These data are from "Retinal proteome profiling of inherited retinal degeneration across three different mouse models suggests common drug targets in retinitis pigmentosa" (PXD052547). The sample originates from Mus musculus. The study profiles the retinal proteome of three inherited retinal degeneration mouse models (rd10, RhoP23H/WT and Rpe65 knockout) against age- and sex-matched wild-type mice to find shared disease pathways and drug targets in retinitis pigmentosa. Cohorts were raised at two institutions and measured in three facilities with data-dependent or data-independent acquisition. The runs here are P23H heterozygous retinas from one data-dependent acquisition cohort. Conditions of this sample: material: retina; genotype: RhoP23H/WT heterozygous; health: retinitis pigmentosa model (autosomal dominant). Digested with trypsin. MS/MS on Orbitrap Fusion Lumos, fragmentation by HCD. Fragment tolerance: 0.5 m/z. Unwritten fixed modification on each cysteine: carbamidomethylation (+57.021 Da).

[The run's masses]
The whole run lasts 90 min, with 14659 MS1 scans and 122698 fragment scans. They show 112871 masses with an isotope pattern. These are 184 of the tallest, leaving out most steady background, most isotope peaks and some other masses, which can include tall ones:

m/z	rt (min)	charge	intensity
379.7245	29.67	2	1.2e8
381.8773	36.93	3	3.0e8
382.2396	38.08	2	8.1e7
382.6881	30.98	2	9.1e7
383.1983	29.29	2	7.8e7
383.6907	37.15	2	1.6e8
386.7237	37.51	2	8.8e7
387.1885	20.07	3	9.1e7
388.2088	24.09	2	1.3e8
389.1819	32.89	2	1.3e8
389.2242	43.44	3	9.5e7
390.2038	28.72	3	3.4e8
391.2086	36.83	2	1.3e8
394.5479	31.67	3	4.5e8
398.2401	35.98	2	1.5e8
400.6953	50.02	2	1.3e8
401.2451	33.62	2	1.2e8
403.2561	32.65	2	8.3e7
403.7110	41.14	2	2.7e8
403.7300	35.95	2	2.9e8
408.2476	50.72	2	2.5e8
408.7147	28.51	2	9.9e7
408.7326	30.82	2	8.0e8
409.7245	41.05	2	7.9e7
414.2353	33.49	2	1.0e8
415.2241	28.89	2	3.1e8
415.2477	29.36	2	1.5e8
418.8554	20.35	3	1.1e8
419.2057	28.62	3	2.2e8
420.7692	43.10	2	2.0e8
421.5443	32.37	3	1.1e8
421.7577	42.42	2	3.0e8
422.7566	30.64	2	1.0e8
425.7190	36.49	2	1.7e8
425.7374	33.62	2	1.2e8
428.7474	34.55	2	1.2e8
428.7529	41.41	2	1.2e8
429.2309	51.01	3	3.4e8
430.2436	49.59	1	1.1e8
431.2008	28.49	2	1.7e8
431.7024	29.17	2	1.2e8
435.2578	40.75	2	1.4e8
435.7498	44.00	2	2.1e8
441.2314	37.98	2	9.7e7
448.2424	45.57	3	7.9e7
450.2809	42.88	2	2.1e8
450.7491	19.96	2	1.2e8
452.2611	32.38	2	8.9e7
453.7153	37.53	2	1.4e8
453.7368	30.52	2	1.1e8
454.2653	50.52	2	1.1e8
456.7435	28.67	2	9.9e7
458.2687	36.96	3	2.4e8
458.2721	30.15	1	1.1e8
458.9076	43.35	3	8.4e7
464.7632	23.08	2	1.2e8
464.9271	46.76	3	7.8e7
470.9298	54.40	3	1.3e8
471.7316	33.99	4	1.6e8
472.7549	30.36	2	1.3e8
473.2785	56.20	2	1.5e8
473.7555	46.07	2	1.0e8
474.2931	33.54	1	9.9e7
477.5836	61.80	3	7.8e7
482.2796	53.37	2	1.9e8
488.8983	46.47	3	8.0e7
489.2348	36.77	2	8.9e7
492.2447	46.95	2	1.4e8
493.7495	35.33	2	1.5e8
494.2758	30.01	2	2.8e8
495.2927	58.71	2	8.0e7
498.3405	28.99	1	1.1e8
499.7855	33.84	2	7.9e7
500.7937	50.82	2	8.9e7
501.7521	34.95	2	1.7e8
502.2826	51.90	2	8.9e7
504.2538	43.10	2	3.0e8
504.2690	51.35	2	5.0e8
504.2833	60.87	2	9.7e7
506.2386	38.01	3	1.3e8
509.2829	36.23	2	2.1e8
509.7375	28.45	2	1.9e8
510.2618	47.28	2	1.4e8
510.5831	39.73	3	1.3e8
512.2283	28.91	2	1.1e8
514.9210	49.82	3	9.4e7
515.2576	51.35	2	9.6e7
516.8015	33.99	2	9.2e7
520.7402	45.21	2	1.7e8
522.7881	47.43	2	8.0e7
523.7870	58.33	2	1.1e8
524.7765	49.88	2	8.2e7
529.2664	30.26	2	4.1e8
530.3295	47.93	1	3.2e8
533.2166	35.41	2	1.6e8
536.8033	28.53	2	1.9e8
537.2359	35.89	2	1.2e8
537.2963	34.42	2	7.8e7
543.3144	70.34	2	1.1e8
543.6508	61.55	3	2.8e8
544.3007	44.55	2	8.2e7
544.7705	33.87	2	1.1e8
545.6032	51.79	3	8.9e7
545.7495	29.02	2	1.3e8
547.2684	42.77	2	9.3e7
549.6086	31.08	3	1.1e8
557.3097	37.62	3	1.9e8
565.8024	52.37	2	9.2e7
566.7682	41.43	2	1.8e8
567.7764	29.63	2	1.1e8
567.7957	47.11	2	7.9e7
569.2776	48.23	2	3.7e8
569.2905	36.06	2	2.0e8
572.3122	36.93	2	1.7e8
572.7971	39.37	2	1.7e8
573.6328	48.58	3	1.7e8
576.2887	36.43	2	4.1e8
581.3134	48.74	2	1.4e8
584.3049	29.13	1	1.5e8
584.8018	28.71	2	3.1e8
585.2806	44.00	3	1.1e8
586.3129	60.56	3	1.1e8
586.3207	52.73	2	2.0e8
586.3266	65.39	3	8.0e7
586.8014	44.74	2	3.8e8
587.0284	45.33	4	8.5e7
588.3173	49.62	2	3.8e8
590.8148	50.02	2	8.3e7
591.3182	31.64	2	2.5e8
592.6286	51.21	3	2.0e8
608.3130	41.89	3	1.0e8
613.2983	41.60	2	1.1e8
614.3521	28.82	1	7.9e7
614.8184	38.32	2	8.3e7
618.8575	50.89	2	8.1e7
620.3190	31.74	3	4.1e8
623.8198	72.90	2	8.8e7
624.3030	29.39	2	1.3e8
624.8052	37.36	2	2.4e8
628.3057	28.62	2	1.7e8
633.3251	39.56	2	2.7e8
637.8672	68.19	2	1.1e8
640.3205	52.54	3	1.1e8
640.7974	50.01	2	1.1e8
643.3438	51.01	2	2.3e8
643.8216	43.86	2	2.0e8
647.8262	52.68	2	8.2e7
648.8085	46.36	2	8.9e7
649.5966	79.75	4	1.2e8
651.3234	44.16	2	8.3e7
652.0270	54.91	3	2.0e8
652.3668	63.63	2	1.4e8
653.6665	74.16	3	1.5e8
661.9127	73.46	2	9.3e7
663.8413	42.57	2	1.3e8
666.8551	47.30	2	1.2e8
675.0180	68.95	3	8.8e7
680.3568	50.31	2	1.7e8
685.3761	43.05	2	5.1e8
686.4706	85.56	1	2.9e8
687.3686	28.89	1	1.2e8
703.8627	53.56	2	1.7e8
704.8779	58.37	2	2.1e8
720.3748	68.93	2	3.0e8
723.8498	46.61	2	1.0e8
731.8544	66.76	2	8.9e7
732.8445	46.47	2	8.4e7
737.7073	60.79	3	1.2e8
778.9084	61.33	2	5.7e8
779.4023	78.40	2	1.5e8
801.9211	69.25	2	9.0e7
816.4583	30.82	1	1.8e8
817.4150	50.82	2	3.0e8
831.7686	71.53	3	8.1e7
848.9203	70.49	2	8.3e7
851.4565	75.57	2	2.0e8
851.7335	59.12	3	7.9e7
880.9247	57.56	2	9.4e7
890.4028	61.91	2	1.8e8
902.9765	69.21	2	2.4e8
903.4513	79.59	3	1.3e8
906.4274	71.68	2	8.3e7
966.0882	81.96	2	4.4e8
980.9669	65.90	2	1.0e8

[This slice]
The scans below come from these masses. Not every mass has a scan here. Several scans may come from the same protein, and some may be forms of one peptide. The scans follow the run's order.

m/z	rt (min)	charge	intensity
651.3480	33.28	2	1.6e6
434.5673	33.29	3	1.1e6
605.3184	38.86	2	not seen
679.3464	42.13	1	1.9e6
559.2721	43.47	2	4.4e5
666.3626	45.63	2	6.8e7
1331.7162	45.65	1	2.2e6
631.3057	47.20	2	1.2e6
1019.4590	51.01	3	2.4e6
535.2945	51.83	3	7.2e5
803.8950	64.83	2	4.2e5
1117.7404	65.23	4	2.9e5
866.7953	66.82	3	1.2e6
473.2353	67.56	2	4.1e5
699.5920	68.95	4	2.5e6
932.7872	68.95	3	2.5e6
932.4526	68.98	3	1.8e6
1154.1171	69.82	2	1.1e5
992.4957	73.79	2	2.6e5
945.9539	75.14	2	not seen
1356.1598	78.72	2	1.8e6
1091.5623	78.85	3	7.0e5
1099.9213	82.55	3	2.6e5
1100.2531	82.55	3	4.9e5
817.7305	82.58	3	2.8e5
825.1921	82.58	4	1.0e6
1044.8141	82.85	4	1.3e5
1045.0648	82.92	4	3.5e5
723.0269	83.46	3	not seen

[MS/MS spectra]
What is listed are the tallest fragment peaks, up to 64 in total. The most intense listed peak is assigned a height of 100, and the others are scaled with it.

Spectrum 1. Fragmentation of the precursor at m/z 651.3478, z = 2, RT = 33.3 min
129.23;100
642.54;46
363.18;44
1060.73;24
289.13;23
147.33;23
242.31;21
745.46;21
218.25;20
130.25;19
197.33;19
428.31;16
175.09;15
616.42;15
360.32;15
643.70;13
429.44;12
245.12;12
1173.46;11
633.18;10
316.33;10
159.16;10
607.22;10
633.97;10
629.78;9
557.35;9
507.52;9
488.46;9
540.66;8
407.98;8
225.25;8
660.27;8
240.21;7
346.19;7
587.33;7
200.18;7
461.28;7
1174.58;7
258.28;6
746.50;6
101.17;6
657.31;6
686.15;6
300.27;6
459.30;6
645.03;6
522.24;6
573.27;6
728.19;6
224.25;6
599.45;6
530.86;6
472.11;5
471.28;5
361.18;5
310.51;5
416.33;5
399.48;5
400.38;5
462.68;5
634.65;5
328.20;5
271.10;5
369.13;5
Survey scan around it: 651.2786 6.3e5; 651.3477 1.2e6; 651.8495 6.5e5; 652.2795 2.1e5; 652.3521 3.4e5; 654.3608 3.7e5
Peptide call: KLWEEQQAAAK
Estimated probability: 99%
Other candidates: none in contention
Peaks accounted for: {"101.17": "a1", "129.23": "y1-H2O", "147.33": "y1", "159.16": "immonium W", "200.18": "y2-H2O", "218.25": "y2", "224.25": "b2-H2O", "225.25": "b2-NH3", "242.31": "b2", "289.13": "y3", "360.32": "y4", "428.31": "b3", "471.28": "y5-NH3", "488.46": "y5", "507.52": "b8++", "530.86": "y9++", "557.35": "b4", "587.33": "y10++", "599.45": "y6-NH3", "616.42": "y6", "642.54": "precursor-H2O++", "745.46": "y7", "746.50": "y7 M+1", "1060.73": "y9"}

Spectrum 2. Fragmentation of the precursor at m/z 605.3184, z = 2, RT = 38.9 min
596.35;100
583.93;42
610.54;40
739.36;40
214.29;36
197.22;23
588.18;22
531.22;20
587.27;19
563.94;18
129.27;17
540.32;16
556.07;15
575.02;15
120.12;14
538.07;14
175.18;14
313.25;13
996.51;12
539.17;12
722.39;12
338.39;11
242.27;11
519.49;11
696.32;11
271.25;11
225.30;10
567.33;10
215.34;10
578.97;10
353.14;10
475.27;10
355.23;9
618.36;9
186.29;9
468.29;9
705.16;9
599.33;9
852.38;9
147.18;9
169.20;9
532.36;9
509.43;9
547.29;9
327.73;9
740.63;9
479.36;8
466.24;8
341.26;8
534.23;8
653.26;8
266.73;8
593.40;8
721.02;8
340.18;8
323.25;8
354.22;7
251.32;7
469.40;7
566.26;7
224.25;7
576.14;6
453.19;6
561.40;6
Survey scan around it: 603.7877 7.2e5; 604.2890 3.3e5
Peptide call: VNGSLETK[Carbamyl]YR
Estimated probability: 85%
Other candidates: another sequence or form, 15%
Peaks accounted for: {"175.18": "y1", "186.29": "a2", "197.22": "b2-NH3", "214.29": "b2", "271.25": "b3", "338.39": "y2", "340.18": "b4-H2O", "341.26": "b4-NH3", "453.19": "b5-H2O", "509.43": "y3", "556.07": "y9++", "593.40": "y4-NH3", "596.35": "precursor-H2O++", "610.54": "y4", "739.36": "y5", "852.38": "y6", "996.51": "y8"}

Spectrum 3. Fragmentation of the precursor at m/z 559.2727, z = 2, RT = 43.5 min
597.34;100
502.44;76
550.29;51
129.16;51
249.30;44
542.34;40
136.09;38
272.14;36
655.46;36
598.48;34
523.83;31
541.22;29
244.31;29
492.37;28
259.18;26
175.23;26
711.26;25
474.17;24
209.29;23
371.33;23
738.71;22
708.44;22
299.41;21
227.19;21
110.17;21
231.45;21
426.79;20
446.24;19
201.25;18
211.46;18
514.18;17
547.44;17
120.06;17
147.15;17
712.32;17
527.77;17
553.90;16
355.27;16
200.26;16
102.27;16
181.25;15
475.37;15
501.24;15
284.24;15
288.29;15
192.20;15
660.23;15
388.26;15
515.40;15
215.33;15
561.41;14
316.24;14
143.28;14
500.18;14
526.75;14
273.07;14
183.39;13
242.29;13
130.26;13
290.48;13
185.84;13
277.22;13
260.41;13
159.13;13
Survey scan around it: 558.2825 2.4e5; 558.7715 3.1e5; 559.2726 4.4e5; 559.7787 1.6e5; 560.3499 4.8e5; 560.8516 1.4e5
Peptide call: EFENPEVPR isolated at M+1
Estimated probability: 90%
Other candidates: none in contention
Peaks accounted for: {"120.06": "immonium F", "175.23": "y1", "249.30": "a2", "259.18": "b2-H2O", "272.14": "y2", "277.22": "b2", "299.41": "y5++", "371.33": "y3", "388.26": "b3-H2O", "500.18": "y4", "597.34": "y5", "598.48": "y5 M+1", "711.26": "y6"}

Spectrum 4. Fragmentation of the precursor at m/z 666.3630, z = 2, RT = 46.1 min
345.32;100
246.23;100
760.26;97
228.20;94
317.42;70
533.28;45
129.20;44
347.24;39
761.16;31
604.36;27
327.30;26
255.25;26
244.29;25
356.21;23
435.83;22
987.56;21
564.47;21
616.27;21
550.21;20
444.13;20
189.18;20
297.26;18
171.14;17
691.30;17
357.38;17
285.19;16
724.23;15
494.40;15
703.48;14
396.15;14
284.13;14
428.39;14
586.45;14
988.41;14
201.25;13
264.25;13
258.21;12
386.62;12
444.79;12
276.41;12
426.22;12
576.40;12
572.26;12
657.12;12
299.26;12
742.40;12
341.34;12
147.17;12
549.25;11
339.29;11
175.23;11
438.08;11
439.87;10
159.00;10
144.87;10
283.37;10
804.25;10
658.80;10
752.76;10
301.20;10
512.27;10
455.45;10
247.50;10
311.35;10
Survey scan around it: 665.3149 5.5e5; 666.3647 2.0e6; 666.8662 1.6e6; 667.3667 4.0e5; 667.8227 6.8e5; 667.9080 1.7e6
Peptide call: TSGVVQGVASVAEK
Estimated probability: 99%
Other candidates: none in contention
Peaks accounted for: {"129.20": "y1-H2O", "147.17": "y1", "171.14": "b2-H2O", "189.18": "b2", "228.20": "b3-H2O", "246.23": "b3", "258.21": "y2-H2O", "327.30": "b4-H2O", "345.32": "b4", "347.24": "y3", "426.22": "b5-H2O", "444.13": "b5", "444.79": "y9++", "494.40": "y10++", "533.28": "y5", "572.26": "b6", "604.36": "y6", "703.48": "y7", "742.40": "y8-H2O", "760.26": "y8", "761.16": "y8 M+1", "987.56": "y10", "988.41": "y10 M+1"}

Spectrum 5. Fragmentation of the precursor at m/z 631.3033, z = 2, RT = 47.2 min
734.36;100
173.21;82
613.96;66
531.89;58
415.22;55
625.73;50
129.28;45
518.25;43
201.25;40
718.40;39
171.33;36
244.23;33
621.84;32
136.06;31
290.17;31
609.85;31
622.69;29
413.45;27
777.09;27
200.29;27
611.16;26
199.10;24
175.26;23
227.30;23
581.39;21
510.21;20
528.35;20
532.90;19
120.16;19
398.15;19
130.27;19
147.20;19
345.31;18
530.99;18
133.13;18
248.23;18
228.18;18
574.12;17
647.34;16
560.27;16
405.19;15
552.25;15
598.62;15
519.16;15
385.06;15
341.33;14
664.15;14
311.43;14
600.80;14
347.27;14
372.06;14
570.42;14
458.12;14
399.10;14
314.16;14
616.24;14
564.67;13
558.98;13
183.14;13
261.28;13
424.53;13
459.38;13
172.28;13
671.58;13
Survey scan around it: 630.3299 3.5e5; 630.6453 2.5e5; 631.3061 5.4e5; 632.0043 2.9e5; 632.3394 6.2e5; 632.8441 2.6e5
Peptide call: DQK[Carbamyl]LSELDDR
Estimated probability: 90%
Other candidates: none in contention
Peaks accounted for: {"175.26": "y1", "244.23": "b2", "290.17": "y2", "398.15": "b3-NH3", "405.19": "y3", "415.22": "b3", "518.25": "y4", "519.16": "y4 M+1", "528.35": "b4", "647.34": "y5", "734.36": "y6"}

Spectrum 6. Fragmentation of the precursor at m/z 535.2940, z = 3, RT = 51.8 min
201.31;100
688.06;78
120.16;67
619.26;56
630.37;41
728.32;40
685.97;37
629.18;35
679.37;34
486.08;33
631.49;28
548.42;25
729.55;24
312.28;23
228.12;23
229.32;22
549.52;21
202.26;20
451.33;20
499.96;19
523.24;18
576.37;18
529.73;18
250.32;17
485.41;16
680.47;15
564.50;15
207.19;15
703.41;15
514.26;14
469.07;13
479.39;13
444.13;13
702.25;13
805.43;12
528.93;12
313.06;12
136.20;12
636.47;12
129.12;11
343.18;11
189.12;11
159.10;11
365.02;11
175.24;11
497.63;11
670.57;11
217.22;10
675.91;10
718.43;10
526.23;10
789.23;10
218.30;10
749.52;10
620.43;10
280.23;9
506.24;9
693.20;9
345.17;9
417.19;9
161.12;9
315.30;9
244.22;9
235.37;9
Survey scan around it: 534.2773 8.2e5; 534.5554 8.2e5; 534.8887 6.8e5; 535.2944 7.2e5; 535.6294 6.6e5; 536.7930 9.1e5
Relative to scan 4, this peptide measures about 272.15 Da heavier. Shared peaks include that scan's b2, b4 and b5. Moved by the same mass, divided by the ion's charge: that scan's y3 to 619.26 (y5 here), y5 to 805.43 (y7 here), y10++ to 630.37 (y12++ here).
Peptide call: TSGVVQGVASVAEK[Carbamyl]TK
Estimated probability: 75%
Other candidates: TSGVVQGVASVAEKTK[Carbamyl], 15%
Positional isomers that this scan does not fully resolve.
Peaks accounted for (top candidate): {"161.12": "a2", "189.12": "b2", "345.17": "b4", "444.13": "b5", "528.93": "b12++", "548.42": "y4", "619.26": "y5", "620.43": "y5 M+1", "629.18": "b7", "630.37": "y12++", "718.43": "y6", "728.32": "b8", "805.43": "y7"}

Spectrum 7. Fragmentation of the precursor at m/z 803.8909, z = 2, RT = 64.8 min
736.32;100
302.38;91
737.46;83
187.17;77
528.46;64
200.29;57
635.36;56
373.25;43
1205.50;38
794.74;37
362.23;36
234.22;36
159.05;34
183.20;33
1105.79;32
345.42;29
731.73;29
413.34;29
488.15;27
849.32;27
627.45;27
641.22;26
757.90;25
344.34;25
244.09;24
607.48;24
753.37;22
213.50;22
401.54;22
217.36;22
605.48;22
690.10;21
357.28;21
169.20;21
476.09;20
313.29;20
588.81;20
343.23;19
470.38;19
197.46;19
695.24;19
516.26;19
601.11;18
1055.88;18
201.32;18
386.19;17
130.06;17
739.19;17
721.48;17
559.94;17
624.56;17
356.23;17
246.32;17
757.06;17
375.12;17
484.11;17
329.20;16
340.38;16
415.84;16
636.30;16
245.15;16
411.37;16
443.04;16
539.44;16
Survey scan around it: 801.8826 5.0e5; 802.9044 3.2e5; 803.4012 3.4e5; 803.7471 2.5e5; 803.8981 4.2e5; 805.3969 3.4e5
Peptide call: GEDVDQLITCIQSK isolated at M+1
Estimated probability: 90%
Other candidates: none in contention
Peaks accounted for: {"130.06": "y1-NH3", "159.05": "a2", "169.20": "b2-H2O", "187.17": "b2", "234.22": "y2", "302.38": "b3", "362.23": "y3", "373.25": "a4", "488.15": "a5", "516.26": "b5", "627.45": "b6-NH3", "635.36": "y5", "636.30": "y5 M+1", "736.32": "y6", "794.74": "precursor-H2O++", "849.32": "y7", "1205.50": "y10"}

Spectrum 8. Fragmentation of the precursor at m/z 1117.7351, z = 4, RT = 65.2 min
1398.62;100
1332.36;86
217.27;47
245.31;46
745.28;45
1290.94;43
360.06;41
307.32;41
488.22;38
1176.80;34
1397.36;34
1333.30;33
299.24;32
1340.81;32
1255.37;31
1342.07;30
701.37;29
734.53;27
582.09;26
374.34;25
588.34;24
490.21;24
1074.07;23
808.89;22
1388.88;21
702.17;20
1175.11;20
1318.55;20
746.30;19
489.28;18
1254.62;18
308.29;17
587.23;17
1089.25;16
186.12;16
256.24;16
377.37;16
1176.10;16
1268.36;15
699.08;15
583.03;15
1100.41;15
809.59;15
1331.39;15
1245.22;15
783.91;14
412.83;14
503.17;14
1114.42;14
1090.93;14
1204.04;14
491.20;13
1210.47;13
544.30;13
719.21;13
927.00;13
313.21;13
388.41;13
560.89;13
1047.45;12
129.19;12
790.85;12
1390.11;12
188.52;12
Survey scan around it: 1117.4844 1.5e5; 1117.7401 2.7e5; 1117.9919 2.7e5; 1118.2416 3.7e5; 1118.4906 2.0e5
Peptide call: GVSLSN[Deamidated]HHFYEESKPFTCLDGTATIPFDQVNDDYCDCK
Estimated probability: 45%
Other candidates: another sequence or form, 55%
Peaks accounted for: {"129.19": "a2 or y1-H2O", "307.32": "y2", "488.22": "y7++", "582.09": "y4", "701.37": "b12++", "745.28": "y5", "746.30": "y5 M+1", "808.89": "b14++", "1089.25": "y8", "1204.04": "b21++", "1340.81": "b24++", "1397.36": "b25++"}

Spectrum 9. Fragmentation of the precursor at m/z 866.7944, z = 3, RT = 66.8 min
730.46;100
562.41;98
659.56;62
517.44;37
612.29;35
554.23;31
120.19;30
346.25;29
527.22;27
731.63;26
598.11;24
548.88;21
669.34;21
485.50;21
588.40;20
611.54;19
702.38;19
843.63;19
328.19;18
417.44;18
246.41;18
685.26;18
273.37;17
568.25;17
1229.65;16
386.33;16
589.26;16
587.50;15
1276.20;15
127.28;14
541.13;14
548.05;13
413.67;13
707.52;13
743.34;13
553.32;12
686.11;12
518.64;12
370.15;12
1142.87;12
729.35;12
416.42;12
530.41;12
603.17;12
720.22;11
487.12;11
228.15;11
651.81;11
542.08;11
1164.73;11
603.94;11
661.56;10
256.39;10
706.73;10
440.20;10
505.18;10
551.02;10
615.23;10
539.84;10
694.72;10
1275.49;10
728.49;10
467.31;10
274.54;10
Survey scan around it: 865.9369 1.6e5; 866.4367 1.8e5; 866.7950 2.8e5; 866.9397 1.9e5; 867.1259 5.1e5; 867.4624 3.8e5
Peptide call: TK[Carbamyl]EQASHLGGAVFSGAGNIAAATGLVK
Estimated probability: 70%
Other candidates: another sequence or form, 30%
Peaks accounted for: {"120.19": "immonium F", "246.41": "y2", "273.37": "b2", "416.42": "y4", "517.44": "y5", "518.64": "y5 M+1", "530.41": "b4", "562.41": "b11++", "588.40": "y6", "612.29": "b12++", "659.56": "y7", "730.46": "y8", "731.63": "y8 M+1", "843.63": "y9", "1142.87": "y13", "1229.65": "y14"}

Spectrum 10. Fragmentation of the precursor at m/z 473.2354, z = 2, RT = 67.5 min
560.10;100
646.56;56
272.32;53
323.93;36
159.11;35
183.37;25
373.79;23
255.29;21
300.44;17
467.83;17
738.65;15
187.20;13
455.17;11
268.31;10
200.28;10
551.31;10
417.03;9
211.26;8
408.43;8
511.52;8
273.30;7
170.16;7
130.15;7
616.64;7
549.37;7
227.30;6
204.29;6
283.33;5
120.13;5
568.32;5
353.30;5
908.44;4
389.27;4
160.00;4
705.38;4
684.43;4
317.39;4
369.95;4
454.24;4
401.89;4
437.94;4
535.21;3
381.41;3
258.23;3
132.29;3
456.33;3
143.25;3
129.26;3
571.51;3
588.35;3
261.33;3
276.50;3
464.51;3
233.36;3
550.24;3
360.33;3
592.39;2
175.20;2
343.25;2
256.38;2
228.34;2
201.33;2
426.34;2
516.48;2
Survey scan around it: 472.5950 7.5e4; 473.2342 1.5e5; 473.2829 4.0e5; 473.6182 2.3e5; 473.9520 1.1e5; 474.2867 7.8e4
Peptide call: none found

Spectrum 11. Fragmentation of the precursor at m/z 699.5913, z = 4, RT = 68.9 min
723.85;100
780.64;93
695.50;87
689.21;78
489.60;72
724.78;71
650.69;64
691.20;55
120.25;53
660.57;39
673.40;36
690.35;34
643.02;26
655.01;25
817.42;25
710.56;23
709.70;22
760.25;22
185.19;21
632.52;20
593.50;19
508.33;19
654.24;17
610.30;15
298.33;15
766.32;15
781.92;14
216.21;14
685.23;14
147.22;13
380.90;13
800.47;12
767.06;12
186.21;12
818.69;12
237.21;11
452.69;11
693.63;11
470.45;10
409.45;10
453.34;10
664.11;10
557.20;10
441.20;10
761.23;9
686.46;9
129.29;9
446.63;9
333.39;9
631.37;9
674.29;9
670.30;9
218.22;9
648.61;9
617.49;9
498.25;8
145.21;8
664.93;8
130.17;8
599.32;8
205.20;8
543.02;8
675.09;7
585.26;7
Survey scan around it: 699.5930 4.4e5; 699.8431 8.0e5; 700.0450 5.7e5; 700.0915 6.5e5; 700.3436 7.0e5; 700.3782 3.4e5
Peptide call: SGAFGHLFRPDNFIFGQSGAGNNWAK
Estimated probability: 99%
Other candidates: none in contention
Peaks accounted for: {"120.25": "immonium F", "145.21": "b2", "147.22": "y1", "216.21": "b3", "218.22": "y2", "380.90": "y7++", "409.45": "b8++ or y8++", "557.20": "b6", "593.50": "b11++", "632.52": "y5", "650.69": "b12++", "660.57": "y18+++ or b18+++", "670.30": "b7", "689.21": "y6", "690.35": "y6 M+1", "695.50": "precursor-H2O++++", "723.85": "b13++", "760.25": "y7 or b22+++", "780.64": "b14++", "817.42": "y8 or b8"}

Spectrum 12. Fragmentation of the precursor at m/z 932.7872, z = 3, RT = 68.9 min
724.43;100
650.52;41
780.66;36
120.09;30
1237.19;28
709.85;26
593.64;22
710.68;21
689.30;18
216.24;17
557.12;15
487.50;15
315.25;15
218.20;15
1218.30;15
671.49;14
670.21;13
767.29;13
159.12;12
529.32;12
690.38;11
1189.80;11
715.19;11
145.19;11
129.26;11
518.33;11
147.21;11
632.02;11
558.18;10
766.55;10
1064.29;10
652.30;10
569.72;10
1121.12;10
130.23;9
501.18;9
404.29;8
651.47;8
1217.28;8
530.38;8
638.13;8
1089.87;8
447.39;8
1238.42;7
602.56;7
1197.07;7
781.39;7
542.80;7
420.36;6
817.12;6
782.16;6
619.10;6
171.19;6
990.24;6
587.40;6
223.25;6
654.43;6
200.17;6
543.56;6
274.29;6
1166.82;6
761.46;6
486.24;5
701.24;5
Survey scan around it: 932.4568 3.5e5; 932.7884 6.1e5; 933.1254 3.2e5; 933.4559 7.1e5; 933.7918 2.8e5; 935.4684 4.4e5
Compared with scan 11, the neutral mass is about 1.00 Da heavier. Shared peaks include scan 11's b6, b7, b11++, b12++, b14++, y1, y2 and y6.
Peptide call: SGAFGHLFRPDN[Deamidated]FIFGQSGAGNNWAK
Estimated probability: 70%
Other candidates: SGAFGHLFRPDNFIFGQSGAGNNWAK isolated at M+1, 10%; SGAFGHLFRPDNFIFGQ[Deamidated]SGAGNNWAK, 5%; another sequence or form, 15%
Peaks accounted for (top candidate): {"120.09": "immonium F", "145.19": "b2", "147.21": "y1", "159.12": "immonium W", "200.17": "y2-H2O", "216.24": "b3", "218.20": "y2", "404.29": "y3", "420.36": "b5", "487.50": "b9++", "501.18": "y4-NH3", "518.33": "y4", "529.32": "a6", "557.12": "b6", "593.64": "b11++", "632.02": "b17+++ or y5", "650.52": "b12++", "652.30": "b7-H2O", "670.21": "b7", "689.30": "y6", "709.85": "y19+++", "724.43": "b13++", "780.66": "b14++", "1064.29": "y19++", "1197.07": "b23++"}

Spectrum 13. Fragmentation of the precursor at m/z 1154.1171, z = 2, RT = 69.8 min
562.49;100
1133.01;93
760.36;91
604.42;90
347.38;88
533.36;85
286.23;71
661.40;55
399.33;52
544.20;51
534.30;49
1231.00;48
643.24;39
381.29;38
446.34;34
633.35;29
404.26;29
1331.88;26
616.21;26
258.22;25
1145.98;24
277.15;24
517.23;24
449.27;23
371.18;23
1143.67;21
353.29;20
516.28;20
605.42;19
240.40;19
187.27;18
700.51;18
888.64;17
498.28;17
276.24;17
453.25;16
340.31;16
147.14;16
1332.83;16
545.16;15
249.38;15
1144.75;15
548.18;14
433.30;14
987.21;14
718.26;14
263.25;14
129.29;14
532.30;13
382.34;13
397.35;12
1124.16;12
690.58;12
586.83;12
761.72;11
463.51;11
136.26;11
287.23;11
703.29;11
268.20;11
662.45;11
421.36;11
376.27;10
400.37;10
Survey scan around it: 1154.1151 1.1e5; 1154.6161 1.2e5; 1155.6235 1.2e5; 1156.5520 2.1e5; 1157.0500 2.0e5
Against scan 4, the neutral mass is about 975.51 Da heavier. Recurring here: that scan's y1, y3, y5, y6 and y8.
Peptide call: EGVLYVGSK[Carbamyl]TSGVVQGVASVAEK
Estimated probability: 90%
Other candidates: none in contention
Peaks accounted for: {"136.26": "immonium Y", "147.14": "y1", "187.27": "b2", "258.22": "a3 or y2-H2O", "268.20": "b3-H2O", "276.24": "y2", "286.23": "b3", "347.38": "y3", "381.29": "b4-H2O", "382.34": "b4-H2O M+1", "399.33": "b4", "400.37": "b4 M+1", "446.34": "y4", "516.28": "y5-NH3", "533.36": "y5", "544.20": "y11++", "562.49": "b5", "604.42": "y6", "605.42": "y6 M+1", "616.21": "y13++", "633.35": "a6", "661.40": "b6", "662.45": "b6 M+1", "700.51": "b7-H2O", "760.36": "y8", "888.64": "y9", "1143.67": "y12", "1144.75": "y12 M+1", "1231.00": "y13", "1331.88": "y14", "1332.83": "y14 M+1"}

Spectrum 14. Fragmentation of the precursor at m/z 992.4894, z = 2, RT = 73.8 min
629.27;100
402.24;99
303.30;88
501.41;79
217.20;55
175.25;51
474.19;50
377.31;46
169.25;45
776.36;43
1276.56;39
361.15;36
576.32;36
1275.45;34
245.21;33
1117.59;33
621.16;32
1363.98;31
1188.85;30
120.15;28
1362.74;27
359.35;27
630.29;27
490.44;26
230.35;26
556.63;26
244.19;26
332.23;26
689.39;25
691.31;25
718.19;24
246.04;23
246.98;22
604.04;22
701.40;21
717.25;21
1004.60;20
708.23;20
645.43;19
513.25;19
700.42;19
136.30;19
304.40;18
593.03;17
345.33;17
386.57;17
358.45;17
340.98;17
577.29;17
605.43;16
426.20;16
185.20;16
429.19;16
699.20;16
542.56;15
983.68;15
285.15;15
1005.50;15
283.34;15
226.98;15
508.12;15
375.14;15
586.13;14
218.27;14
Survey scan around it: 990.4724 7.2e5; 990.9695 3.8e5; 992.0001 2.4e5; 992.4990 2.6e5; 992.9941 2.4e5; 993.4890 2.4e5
Peptide call: LMNDFSSALNNFQVVQR isolated at M+1
Estimated probability: 85%
Other candidates: another sequence or form, 15%
Peaks accounted for: {"120.15": "immonium F", "175.25": "y1", "217.20": "a2", "226.98": "b2-H2O", "245.21": "b2", "285.15": "y2-H2O", "303.30": "y2", "340.98": "b3-H2O", "359.35": "b3", "402.24": "y3", "474.19": "b4", "501.41": "y4", "621.16": "b5", "629.27": "y5", "630.29": "y5 M+1", "691.31": "b6-NH3", "708.23": "b6", "776.36": "y6", "1004.60": "y8", "1005.50": "y8 M+1", "1117.59": "y9", "1188.85": "y10", "1275.45": "y11", "1362.74": "y12"}

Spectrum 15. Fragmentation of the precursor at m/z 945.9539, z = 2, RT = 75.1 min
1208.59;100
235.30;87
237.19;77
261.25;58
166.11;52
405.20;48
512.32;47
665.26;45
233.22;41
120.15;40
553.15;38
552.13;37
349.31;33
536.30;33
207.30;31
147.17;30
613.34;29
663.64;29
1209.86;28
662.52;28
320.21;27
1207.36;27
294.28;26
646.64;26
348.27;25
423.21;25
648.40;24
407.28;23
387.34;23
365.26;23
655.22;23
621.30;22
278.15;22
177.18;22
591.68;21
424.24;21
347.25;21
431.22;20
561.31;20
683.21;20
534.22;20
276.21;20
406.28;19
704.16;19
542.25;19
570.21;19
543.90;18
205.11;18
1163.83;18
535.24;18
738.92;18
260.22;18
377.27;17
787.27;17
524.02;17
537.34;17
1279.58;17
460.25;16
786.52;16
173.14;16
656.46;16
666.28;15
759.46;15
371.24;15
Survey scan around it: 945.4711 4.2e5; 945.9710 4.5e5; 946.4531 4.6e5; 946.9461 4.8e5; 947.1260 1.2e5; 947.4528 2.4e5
Peptide call: M[Oxidation]SSTFIGNSTAIQ[Deamidated]ELFK
Estimated probability: 80%
Other candidates: M[Oxidation]SSTFIGN[Deamidated]STAIQELFK, 5%; another sequence or form, 15%
Positional isomers that this scan does not fully resolve.
Peaks accounted for (top candidate): {"120.15": "immonium F", "147.17": "y1", "207.30": "a2", "235.30": "b2", "276.21": "y2-H2O", "294.28": "y2", "405.20": "b4-H2O", "407.28": "y3", "423.21": "b4", "536.30": "y4", "542.25": "a5", "552.13": "b5-H2O", "570.21": "b5", "648.40": "y5-NH3", "655.22": "a6", "665.26": "y5", "666.28": "y5 M+1", "683.21": "b6", "1208.59": "y11"}

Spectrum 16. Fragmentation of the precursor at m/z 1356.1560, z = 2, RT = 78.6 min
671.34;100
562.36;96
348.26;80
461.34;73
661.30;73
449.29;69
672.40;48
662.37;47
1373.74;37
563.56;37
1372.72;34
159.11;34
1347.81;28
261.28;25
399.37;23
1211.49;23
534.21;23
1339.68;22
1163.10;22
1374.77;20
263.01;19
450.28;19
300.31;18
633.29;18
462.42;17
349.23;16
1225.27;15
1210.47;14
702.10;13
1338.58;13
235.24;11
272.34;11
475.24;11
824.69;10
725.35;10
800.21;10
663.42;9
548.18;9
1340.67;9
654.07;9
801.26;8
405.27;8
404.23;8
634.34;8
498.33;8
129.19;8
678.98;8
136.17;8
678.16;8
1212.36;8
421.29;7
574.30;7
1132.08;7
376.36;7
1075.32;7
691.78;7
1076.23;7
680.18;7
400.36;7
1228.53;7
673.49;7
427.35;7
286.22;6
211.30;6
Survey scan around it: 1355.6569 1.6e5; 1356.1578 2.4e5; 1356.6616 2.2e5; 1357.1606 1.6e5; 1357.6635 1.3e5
Peptide call: YVWLVYEQEQPLSCDEPILSNK isolated at M+1
Estimated probability: 25%
Other candidates: YVWLVYEQ[Deamidated]EQPLSCDEPILSNK, 25%; YVWLVYEQEQ[Deamidated]PLSCDEPILSNK, 15%; YVWLVYEQEQPLSCDEPILSN[Deamidated]K, 5%; another sequence or form, 30%
Peaks accounted for (top candidate): {"129.19": "y1-H2O", "159.11": "immonium W", "235.24": "a2", "261.28": "y2", "348.26": "y3", "421.29": "a3", "449.29": "b3", "450.28": "b3 M+1", "461.34": "y4", "462.42": "y4 M+1", "562.36": "b4", "574.30": "y5", "661.30": "b5", "671.34": "y6", "672.40": "y6 M+1", "1075.32": "y18++", "1338.58": "b10", "1372.72": "y12"}

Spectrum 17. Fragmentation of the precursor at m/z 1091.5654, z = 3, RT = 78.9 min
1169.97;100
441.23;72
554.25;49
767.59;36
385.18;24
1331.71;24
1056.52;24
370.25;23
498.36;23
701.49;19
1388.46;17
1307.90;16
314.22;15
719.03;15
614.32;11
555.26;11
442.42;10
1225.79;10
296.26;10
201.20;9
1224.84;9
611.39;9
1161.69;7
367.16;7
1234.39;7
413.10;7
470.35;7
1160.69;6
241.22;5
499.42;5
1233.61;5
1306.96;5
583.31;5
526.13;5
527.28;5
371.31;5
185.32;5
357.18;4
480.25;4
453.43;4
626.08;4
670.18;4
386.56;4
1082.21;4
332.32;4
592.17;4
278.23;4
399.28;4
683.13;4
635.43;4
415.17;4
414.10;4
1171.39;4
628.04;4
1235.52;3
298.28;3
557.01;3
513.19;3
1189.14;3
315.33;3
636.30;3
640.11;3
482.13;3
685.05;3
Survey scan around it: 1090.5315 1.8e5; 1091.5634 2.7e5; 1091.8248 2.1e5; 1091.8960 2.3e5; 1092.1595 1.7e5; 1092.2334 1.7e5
Peptide call: EALAIIGDIN[Deamidated]TATVSTPAPPPVDDSWLQHSR
Estimated probability: 70%
Other candidates: EALAIIGDINTATVSTPAPPPVDDSWLQHSR isolated at M+1, 5%; another sequence or form, 25%
A deamidated peptide is hard to tell from a heavier isotope of the unmodified one.
Peaks accounted for (top candidate): {"201.20": "b2", "296.26": "b3-H2O", "314.22": "b3", "367.16": "b4-H2O", "385.18": "b4", "399.28": "y3", "470.35": "a5", "480.25": "b5-H2O", "498.36": "b5", "499.42": "b5 M+1", "611.39": "b6", "719.03": "y12++", "767.59": "y13++", "1056.52": "b22-H2O++", "1189.14": "y22++", "1331.71": "y25++", "1388.46": "y26++"}

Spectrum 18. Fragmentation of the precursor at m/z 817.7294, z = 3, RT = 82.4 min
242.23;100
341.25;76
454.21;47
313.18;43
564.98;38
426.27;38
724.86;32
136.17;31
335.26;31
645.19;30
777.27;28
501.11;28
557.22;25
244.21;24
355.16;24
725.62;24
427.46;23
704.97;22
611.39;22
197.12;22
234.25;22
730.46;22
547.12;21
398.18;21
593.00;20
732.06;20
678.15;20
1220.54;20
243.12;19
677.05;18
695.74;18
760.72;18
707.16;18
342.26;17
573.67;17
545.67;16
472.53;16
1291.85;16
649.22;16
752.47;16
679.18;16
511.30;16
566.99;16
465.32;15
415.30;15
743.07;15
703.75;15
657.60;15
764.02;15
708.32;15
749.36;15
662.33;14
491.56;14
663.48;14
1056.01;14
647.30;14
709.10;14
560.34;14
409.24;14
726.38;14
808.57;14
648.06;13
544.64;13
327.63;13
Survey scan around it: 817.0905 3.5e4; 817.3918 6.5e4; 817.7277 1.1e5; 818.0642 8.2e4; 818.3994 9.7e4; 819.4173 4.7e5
Peptide call: GALVLGYEGWLAGYQM[Oxidation]NFETSK isolated at M+1
Estimated probability: 85%
Other candidates: another sequence or form, 15%
Peaks accounted for: {"136.17": "immonium Y", "234.25": "y2", "242.23": "b3", "335.26": "y3", "341.25": "b4", "454.21": "b5", "511.30": "b6", "611.39": "y5", "1220.54": "y10"}

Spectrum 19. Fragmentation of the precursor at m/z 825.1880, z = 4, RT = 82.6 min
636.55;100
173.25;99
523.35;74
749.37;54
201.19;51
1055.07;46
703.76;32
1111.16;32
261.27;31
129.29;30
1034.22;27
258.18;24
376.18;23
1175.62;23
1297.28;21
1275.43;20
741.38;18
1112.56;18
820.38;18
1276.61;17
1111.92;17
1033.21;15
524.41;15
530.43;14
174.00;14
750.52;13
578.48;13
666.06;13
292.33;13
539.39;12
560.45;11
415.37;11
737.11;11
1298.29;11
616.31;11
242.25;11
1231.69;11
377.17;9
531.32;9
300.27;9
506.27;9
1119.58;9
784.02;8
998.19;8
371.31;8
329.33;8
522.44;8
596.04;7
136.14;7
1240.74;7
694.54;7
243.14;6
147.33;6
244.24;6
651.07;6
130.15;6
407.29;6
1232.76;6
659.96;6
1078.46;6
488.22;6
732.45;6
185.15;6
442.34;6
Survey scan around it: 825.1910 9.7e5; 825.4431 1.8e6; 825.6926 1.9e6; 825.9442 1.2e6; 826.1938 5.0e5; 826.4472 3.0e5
Peptide call: SIVDYKPSLDLLEQQHQLIQEALIFDNK
Estimated probability: 99%
Other candidates: none in contention
Peaks accounted for: {"129.29": "y1-H2O", "136.14": "immonium Y", "147.33": "y1", "173.25": "a2", "201.19": "b2", "261.27": "y2", "300.27": "b3", "376.18": "y3", "415.37": "b4", "506.27": "y4-NH3", "523.35": "y4", "524.41": "y4 M+1", "539.39": "y9++", "578.48": "b5", "596.04": "y10++", "616.31": "b11++", "636.55": "y5", "666.06": "b17+++", "703.76": "b18+++", "732.45": "y6-NH3", "741.38": "b19+++", "749.37": "y6", "750.52": "y6 M+1", "784.02": "b20+++", "820.38": "y7", "998.19": "b17++", "1034.22": "y17++", "1111.16": "b19++", "1175.62": "b20++", "1231.69": "b11", "1232.76": "b11 M+1", "1275.43": "b22++"}

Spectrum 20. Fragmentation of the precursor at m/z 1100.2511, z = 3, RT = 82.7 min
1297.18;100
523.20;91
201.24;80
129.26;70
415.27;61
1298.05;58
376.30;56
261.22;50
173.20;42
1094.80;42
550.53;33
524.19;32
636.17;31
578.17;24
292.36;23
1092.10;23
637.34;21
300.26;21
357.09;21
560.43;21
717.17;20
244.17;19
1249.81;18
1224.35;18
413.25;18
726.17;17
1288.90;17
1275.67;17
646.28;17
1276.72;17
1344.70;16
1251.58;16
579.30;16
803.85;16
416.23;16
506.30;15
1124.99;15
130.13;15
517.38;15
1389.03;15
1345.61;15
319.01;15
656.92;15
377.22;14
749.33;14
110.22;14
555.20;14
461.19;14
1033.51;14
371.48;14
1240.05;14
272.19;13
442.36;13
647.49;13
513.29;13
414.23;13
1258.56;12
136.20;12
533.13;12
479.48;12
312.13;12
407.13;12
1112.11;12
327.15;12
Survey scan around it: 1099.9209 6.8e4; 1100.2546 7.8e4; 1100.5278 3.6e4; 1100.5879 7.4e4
Peptide call: SIVDYKPSLDLLEQQHQ[Deamidated]LIQEALIFDNK
Estimated probability: 25%
Other candidates: SIVDYKPSLDLLEQQHQLIQ[Deamidated]EALIFDNK, 25%; SIVDYKPSLDLLEQQ[Deamidated]HQLIQEALIFDNK, 25%; SIVDYKPSLDLLEQ[Deamidated]QHQLIQEALIFDNK, 20%
Positional isomers that this scan does not fully resolve.
Peaks accounted for (top candidate): {"110.22": "immonium H", "129.26": "y1-H2O", "136.20": "immonium Y", "173.20": "a2", "201.24": "b2", "244.17": "y2-NH3", "261.22": "y2", "272.19": "a3", "300.26": "b3", "319.01": "y5++", "376.30": "y3", "377.22": "y3 M+1", "415.27": "b4", "416.23": "b4 M+1", "506.30": "y4-NH3", "523.20": "y4", "524.19": "y4 M+1", "578.17": "b5", "636.17": "y5", "717.17": "y12++", "749.33": "y6", "1275.67": "b22++", "1297.18": "y22++", "1344.70": "b12", "1345.61": "b12 M+1", "1389.03": "b24++"}

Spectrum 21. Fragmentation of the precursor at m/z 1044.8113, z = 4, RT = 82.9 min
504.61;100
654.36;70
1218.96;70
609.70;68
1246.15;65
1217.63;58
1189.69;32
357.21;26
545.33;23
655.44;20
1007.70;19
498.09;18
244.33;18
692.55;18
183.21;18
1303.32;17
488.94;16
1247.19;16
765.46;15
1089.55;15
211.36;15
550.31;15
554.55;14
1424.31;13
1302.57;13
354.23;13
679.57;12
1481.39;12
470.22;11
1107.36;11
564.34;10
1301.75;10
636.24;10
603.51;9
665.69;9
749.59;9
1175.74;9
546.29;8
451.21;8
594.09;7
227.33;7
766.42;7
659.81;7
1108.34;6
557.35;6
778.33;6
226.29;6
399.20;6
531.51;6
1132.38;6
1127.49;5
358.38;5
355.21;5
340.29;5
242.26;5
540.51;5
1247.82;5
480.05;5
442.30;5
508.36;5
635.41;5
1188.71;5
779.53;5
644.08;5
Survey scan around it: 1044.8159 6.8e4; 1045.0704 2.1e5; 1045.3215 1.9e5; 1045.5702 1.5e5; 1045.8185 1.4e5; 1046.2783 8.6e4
Peptide call: NAQHVEVESIPLPDMPHAPSNILIQDIPLPGAQPPSILK
Estimated probability: 90%
Other candidates: none in contention
Peaks accounted for: {"226.29": "b4++", "242.26": "y2-H2O", "340.29": "b6++", "442.30": "y4-H2O", "451.21": "b4", "498.09": "b9++", "504.61": "y10++", "550.31": "b5", "554.55": "b10++", "557.35": "y5", "609.70": "y12++", "654.36": "y6", "655.44": "y6 M+1", "765.46": "b14++ or y7-NH3", "778.33": "b7", "1007.70": "y10", "1089.55": "b10-H2O", "1107.36": "b10", "1108.34": "b10 M+1", "1217.63": "y12", "1302.57": "b24++"}

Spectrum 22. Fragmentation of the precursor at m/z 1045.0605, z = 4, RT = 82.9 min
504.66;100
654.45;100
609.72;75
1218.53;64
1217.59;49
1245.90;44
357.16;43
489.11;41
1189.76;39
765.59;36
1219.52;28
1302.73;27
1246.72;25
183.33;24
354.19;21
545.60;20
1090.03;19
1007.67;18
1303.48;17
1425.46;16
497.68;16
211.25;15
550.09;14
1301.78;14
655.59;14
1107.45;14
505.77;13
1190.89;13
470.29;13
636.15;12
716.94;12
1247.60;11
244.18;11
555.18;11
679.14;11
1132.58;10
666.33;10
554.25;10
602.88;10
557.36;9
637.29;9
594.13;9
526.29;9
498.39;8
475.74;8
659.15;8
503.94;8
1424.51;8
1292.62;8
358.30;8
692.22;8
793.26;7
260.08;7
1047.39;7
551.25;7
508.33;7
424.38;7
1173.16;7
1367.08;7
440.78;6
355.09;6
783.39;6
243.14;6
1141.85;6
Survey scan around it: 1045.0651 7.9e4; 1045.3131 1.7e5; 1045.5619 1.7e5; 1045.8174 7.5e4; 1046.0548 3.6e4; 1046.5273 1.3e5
Peptide call: NAQHVEVESIPLPDMPHAPSN[Deamidated]ILIQDIPLPGAQPPSILK
Estimated probability: 35%
Other candidates: NAQHVEVESIPLPDMPHAPSNILIQDIPLPGAQPPSILK isolated at M+1, 30%; NAQHVEVESIPLPDMPHAPSNILIQDIPLPGAQ[Deamidated]PPSILK, 15%; another sequence or form, 20%
Peaks accounted for (top candidate): {"243.14": "y2-NH3", "260.08": "y2", "497.68": "b9++", "504.66": "y10++", "550.09": "b5", "551.25": "b5 M+1", "554.25": "b10++", "557.36": "y5", "602.88": "b11++", "609.72": "y12++", "654.45": "y6", "655.59": "y6 M+1", "679.14": "b6", "765.59": "b14++", "1007.67": "y10", "1090.03": "b30+++", "1107.45": "b10", "1189.76": "b22++", "1217.59": "y12", "1245.90": "b23++", "1302.73": "b24++", "1367.08": "b25++", "1424.51": "b26++"}

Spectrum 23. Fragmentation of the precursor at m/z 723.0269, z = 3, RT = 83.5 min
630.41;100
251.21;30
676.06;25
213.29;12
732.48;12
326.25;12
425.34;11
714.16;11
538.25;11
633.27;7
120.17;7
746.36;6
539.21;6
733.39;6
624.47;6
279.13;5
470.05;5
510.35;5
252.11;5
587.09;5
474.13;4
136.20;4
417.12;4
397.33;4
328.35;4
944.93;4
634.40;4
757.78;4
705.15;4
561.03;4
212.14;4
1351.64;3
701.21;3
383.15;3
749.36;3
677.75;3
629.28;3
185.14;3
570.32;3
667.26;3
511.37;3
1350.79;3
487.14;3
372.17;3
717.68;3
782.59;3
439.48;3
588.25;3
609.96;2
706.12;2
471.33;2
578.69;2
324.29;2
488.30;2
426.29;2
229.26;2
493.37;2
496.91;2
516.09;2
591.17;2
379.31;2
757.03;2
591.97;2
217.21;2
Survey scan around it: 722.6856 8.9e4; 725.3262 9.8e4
Peptide call: DYPDLVLPNFDMLYSHVK isolated at M+1
Estimated probability: 80%
Other candidates: DYPDLVLPN[Deamidated]FDMLYSHVK, 10%
A deamidated peptide is hard to tell from a heavier isotope of the unmodified one.
Peaks accounted for (top candidate): {"120.17": "immonium F", "136.20": "immonium Y", "251.21": "a2", "279.13": "b2", "383.15": "y3", "570.32": "y9++", "630.41": "y16+++", "633.27": "y5", "634.40": "y5 M+1", "676.06": "y11++", "732.48": "y12++", "746.36": "y6", "1350.79": "y11"}

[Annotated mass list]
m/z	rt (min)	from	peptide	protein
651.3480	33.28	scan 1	KLWEEQQAAAK	Prkcsh
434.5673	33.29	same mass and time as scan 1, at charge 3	KLWEEQQAAAK	Prkcsh
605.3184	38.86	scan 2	VNGSLETK[Carbamyl]YR	Vdac1
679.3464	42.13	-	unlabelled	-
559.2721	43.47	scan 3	EFENPEVPR isolated at M+1	-
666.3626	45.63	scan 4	TSGVVQGVASVAEK	Sncb
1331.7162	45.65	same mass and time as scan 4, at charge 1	TSGVVQGVASVAEK	Sncb
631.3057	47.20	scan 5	DQK[Carbamyl]LSELDDR	Vamp2 (or a close relative)
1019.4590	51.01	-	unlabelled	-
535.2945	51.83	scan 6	TSGVVQGVASVAEK[Carbamyl]TK (site uncertain)	Sncb
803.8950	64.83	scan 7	GEDVDQLITCIQSK isolated at M+1	Pdxdc1
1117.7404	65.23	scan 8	GVSLSN[Deamidated]HHFYEESKPFTCLDGTATIPFDQVNDDYCDCK (only a guess)	Prkcsh, if the peptide is right
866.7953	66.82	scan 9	TK[Carbamyl]EQASHLGGAVFSGAGNIAAATGLVK (uncertain)	Sncb, if the peptide is right
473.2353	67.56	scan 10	unlabelled	-
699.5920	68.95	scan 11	SGAFGHLFRPDNFIFGQSGAGNNWAK	Tubb3
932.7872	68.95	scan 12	SGAFGHLFRPDN[Deamidated]FIFGQSGAGNNWAK (modification uncertain)	Tubb3
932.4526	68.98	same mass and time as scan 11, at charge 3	SGAFGHLFRPDNFIFGQSGAGNNWAK	Tubb3
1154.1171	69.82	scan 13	EGVLYVGSK[Carbamyl]TSGVVQGVASVAEK	Sncb
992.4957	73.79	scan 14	LMNDFSSALNNFQVVQR isolated at M+1	Stx12
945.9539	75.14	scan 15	M[Oxidation]SSTFIGNSTAIQ[Deamidated]ELFK (site uncertain)	Tubb3
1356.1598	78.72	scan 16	YVWLVYEQEQPLSCDEPILSNK isolated at M+1 (only a guess)	Pebp1, if the peptide is right
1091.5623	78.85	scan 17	EALAIIGDIN[Deamidated]TATVSTPAPPPVDDSWLQHSR (uncertain)	Dnm3, if the peptide is right
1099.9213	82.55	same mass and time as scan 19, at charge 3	SIVDYKPSLDLLEQQHQLIQEALIFDNK	Actn4
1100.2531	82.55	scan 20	SIVDYKPSLDLLEQQHQ[Deamidated]LIQEALIFDNK (site uncertain)	Actn4
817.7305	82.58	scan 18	GALVLGYEGWLAGYQM[Oxidation]NFETSK isolated at M+1	Vdac1
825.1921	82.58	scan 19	SIVDYKPSLDLLEQQHQLIQEALIFDNK	Actn4
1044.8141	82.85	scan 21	NAQHVEVESIPLPDMPHAPSNILIQDIPLPGAQPPSILK	Wbp11
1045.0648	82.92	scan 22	NAQHVEVESIPLPDMPHAPSN[Deamidated]ILIQDIPLPGAQPPSILK (only a guess)	Wbp11, if the peptide is right
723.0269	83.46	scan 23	DYPDLVLPNFDMLYSHVK isolated at M+1 (uncertain)	Xpo5

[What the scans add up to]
- Scans 2 and 18: 2 peptides of Non-selective voltage-gated ion channel VDAC1 (Vdac1, Q60932). These scans cover residues 67-76 and 153-174 of its 296 residues.
- Scans 4, 6 and 13: 3 peptides of Beta-synuclein (Sncb, Q91ZZ3). These scans cover residues 35-59 of its 133 residues. Scan 9 may belong here too.
- Scans 11, 12 and 15: 2 peptides of Tubulin beta-3 chain (Tubb3, Q9ERD7). These scans cover residues 78-103 and 363-379 of its 450 residues.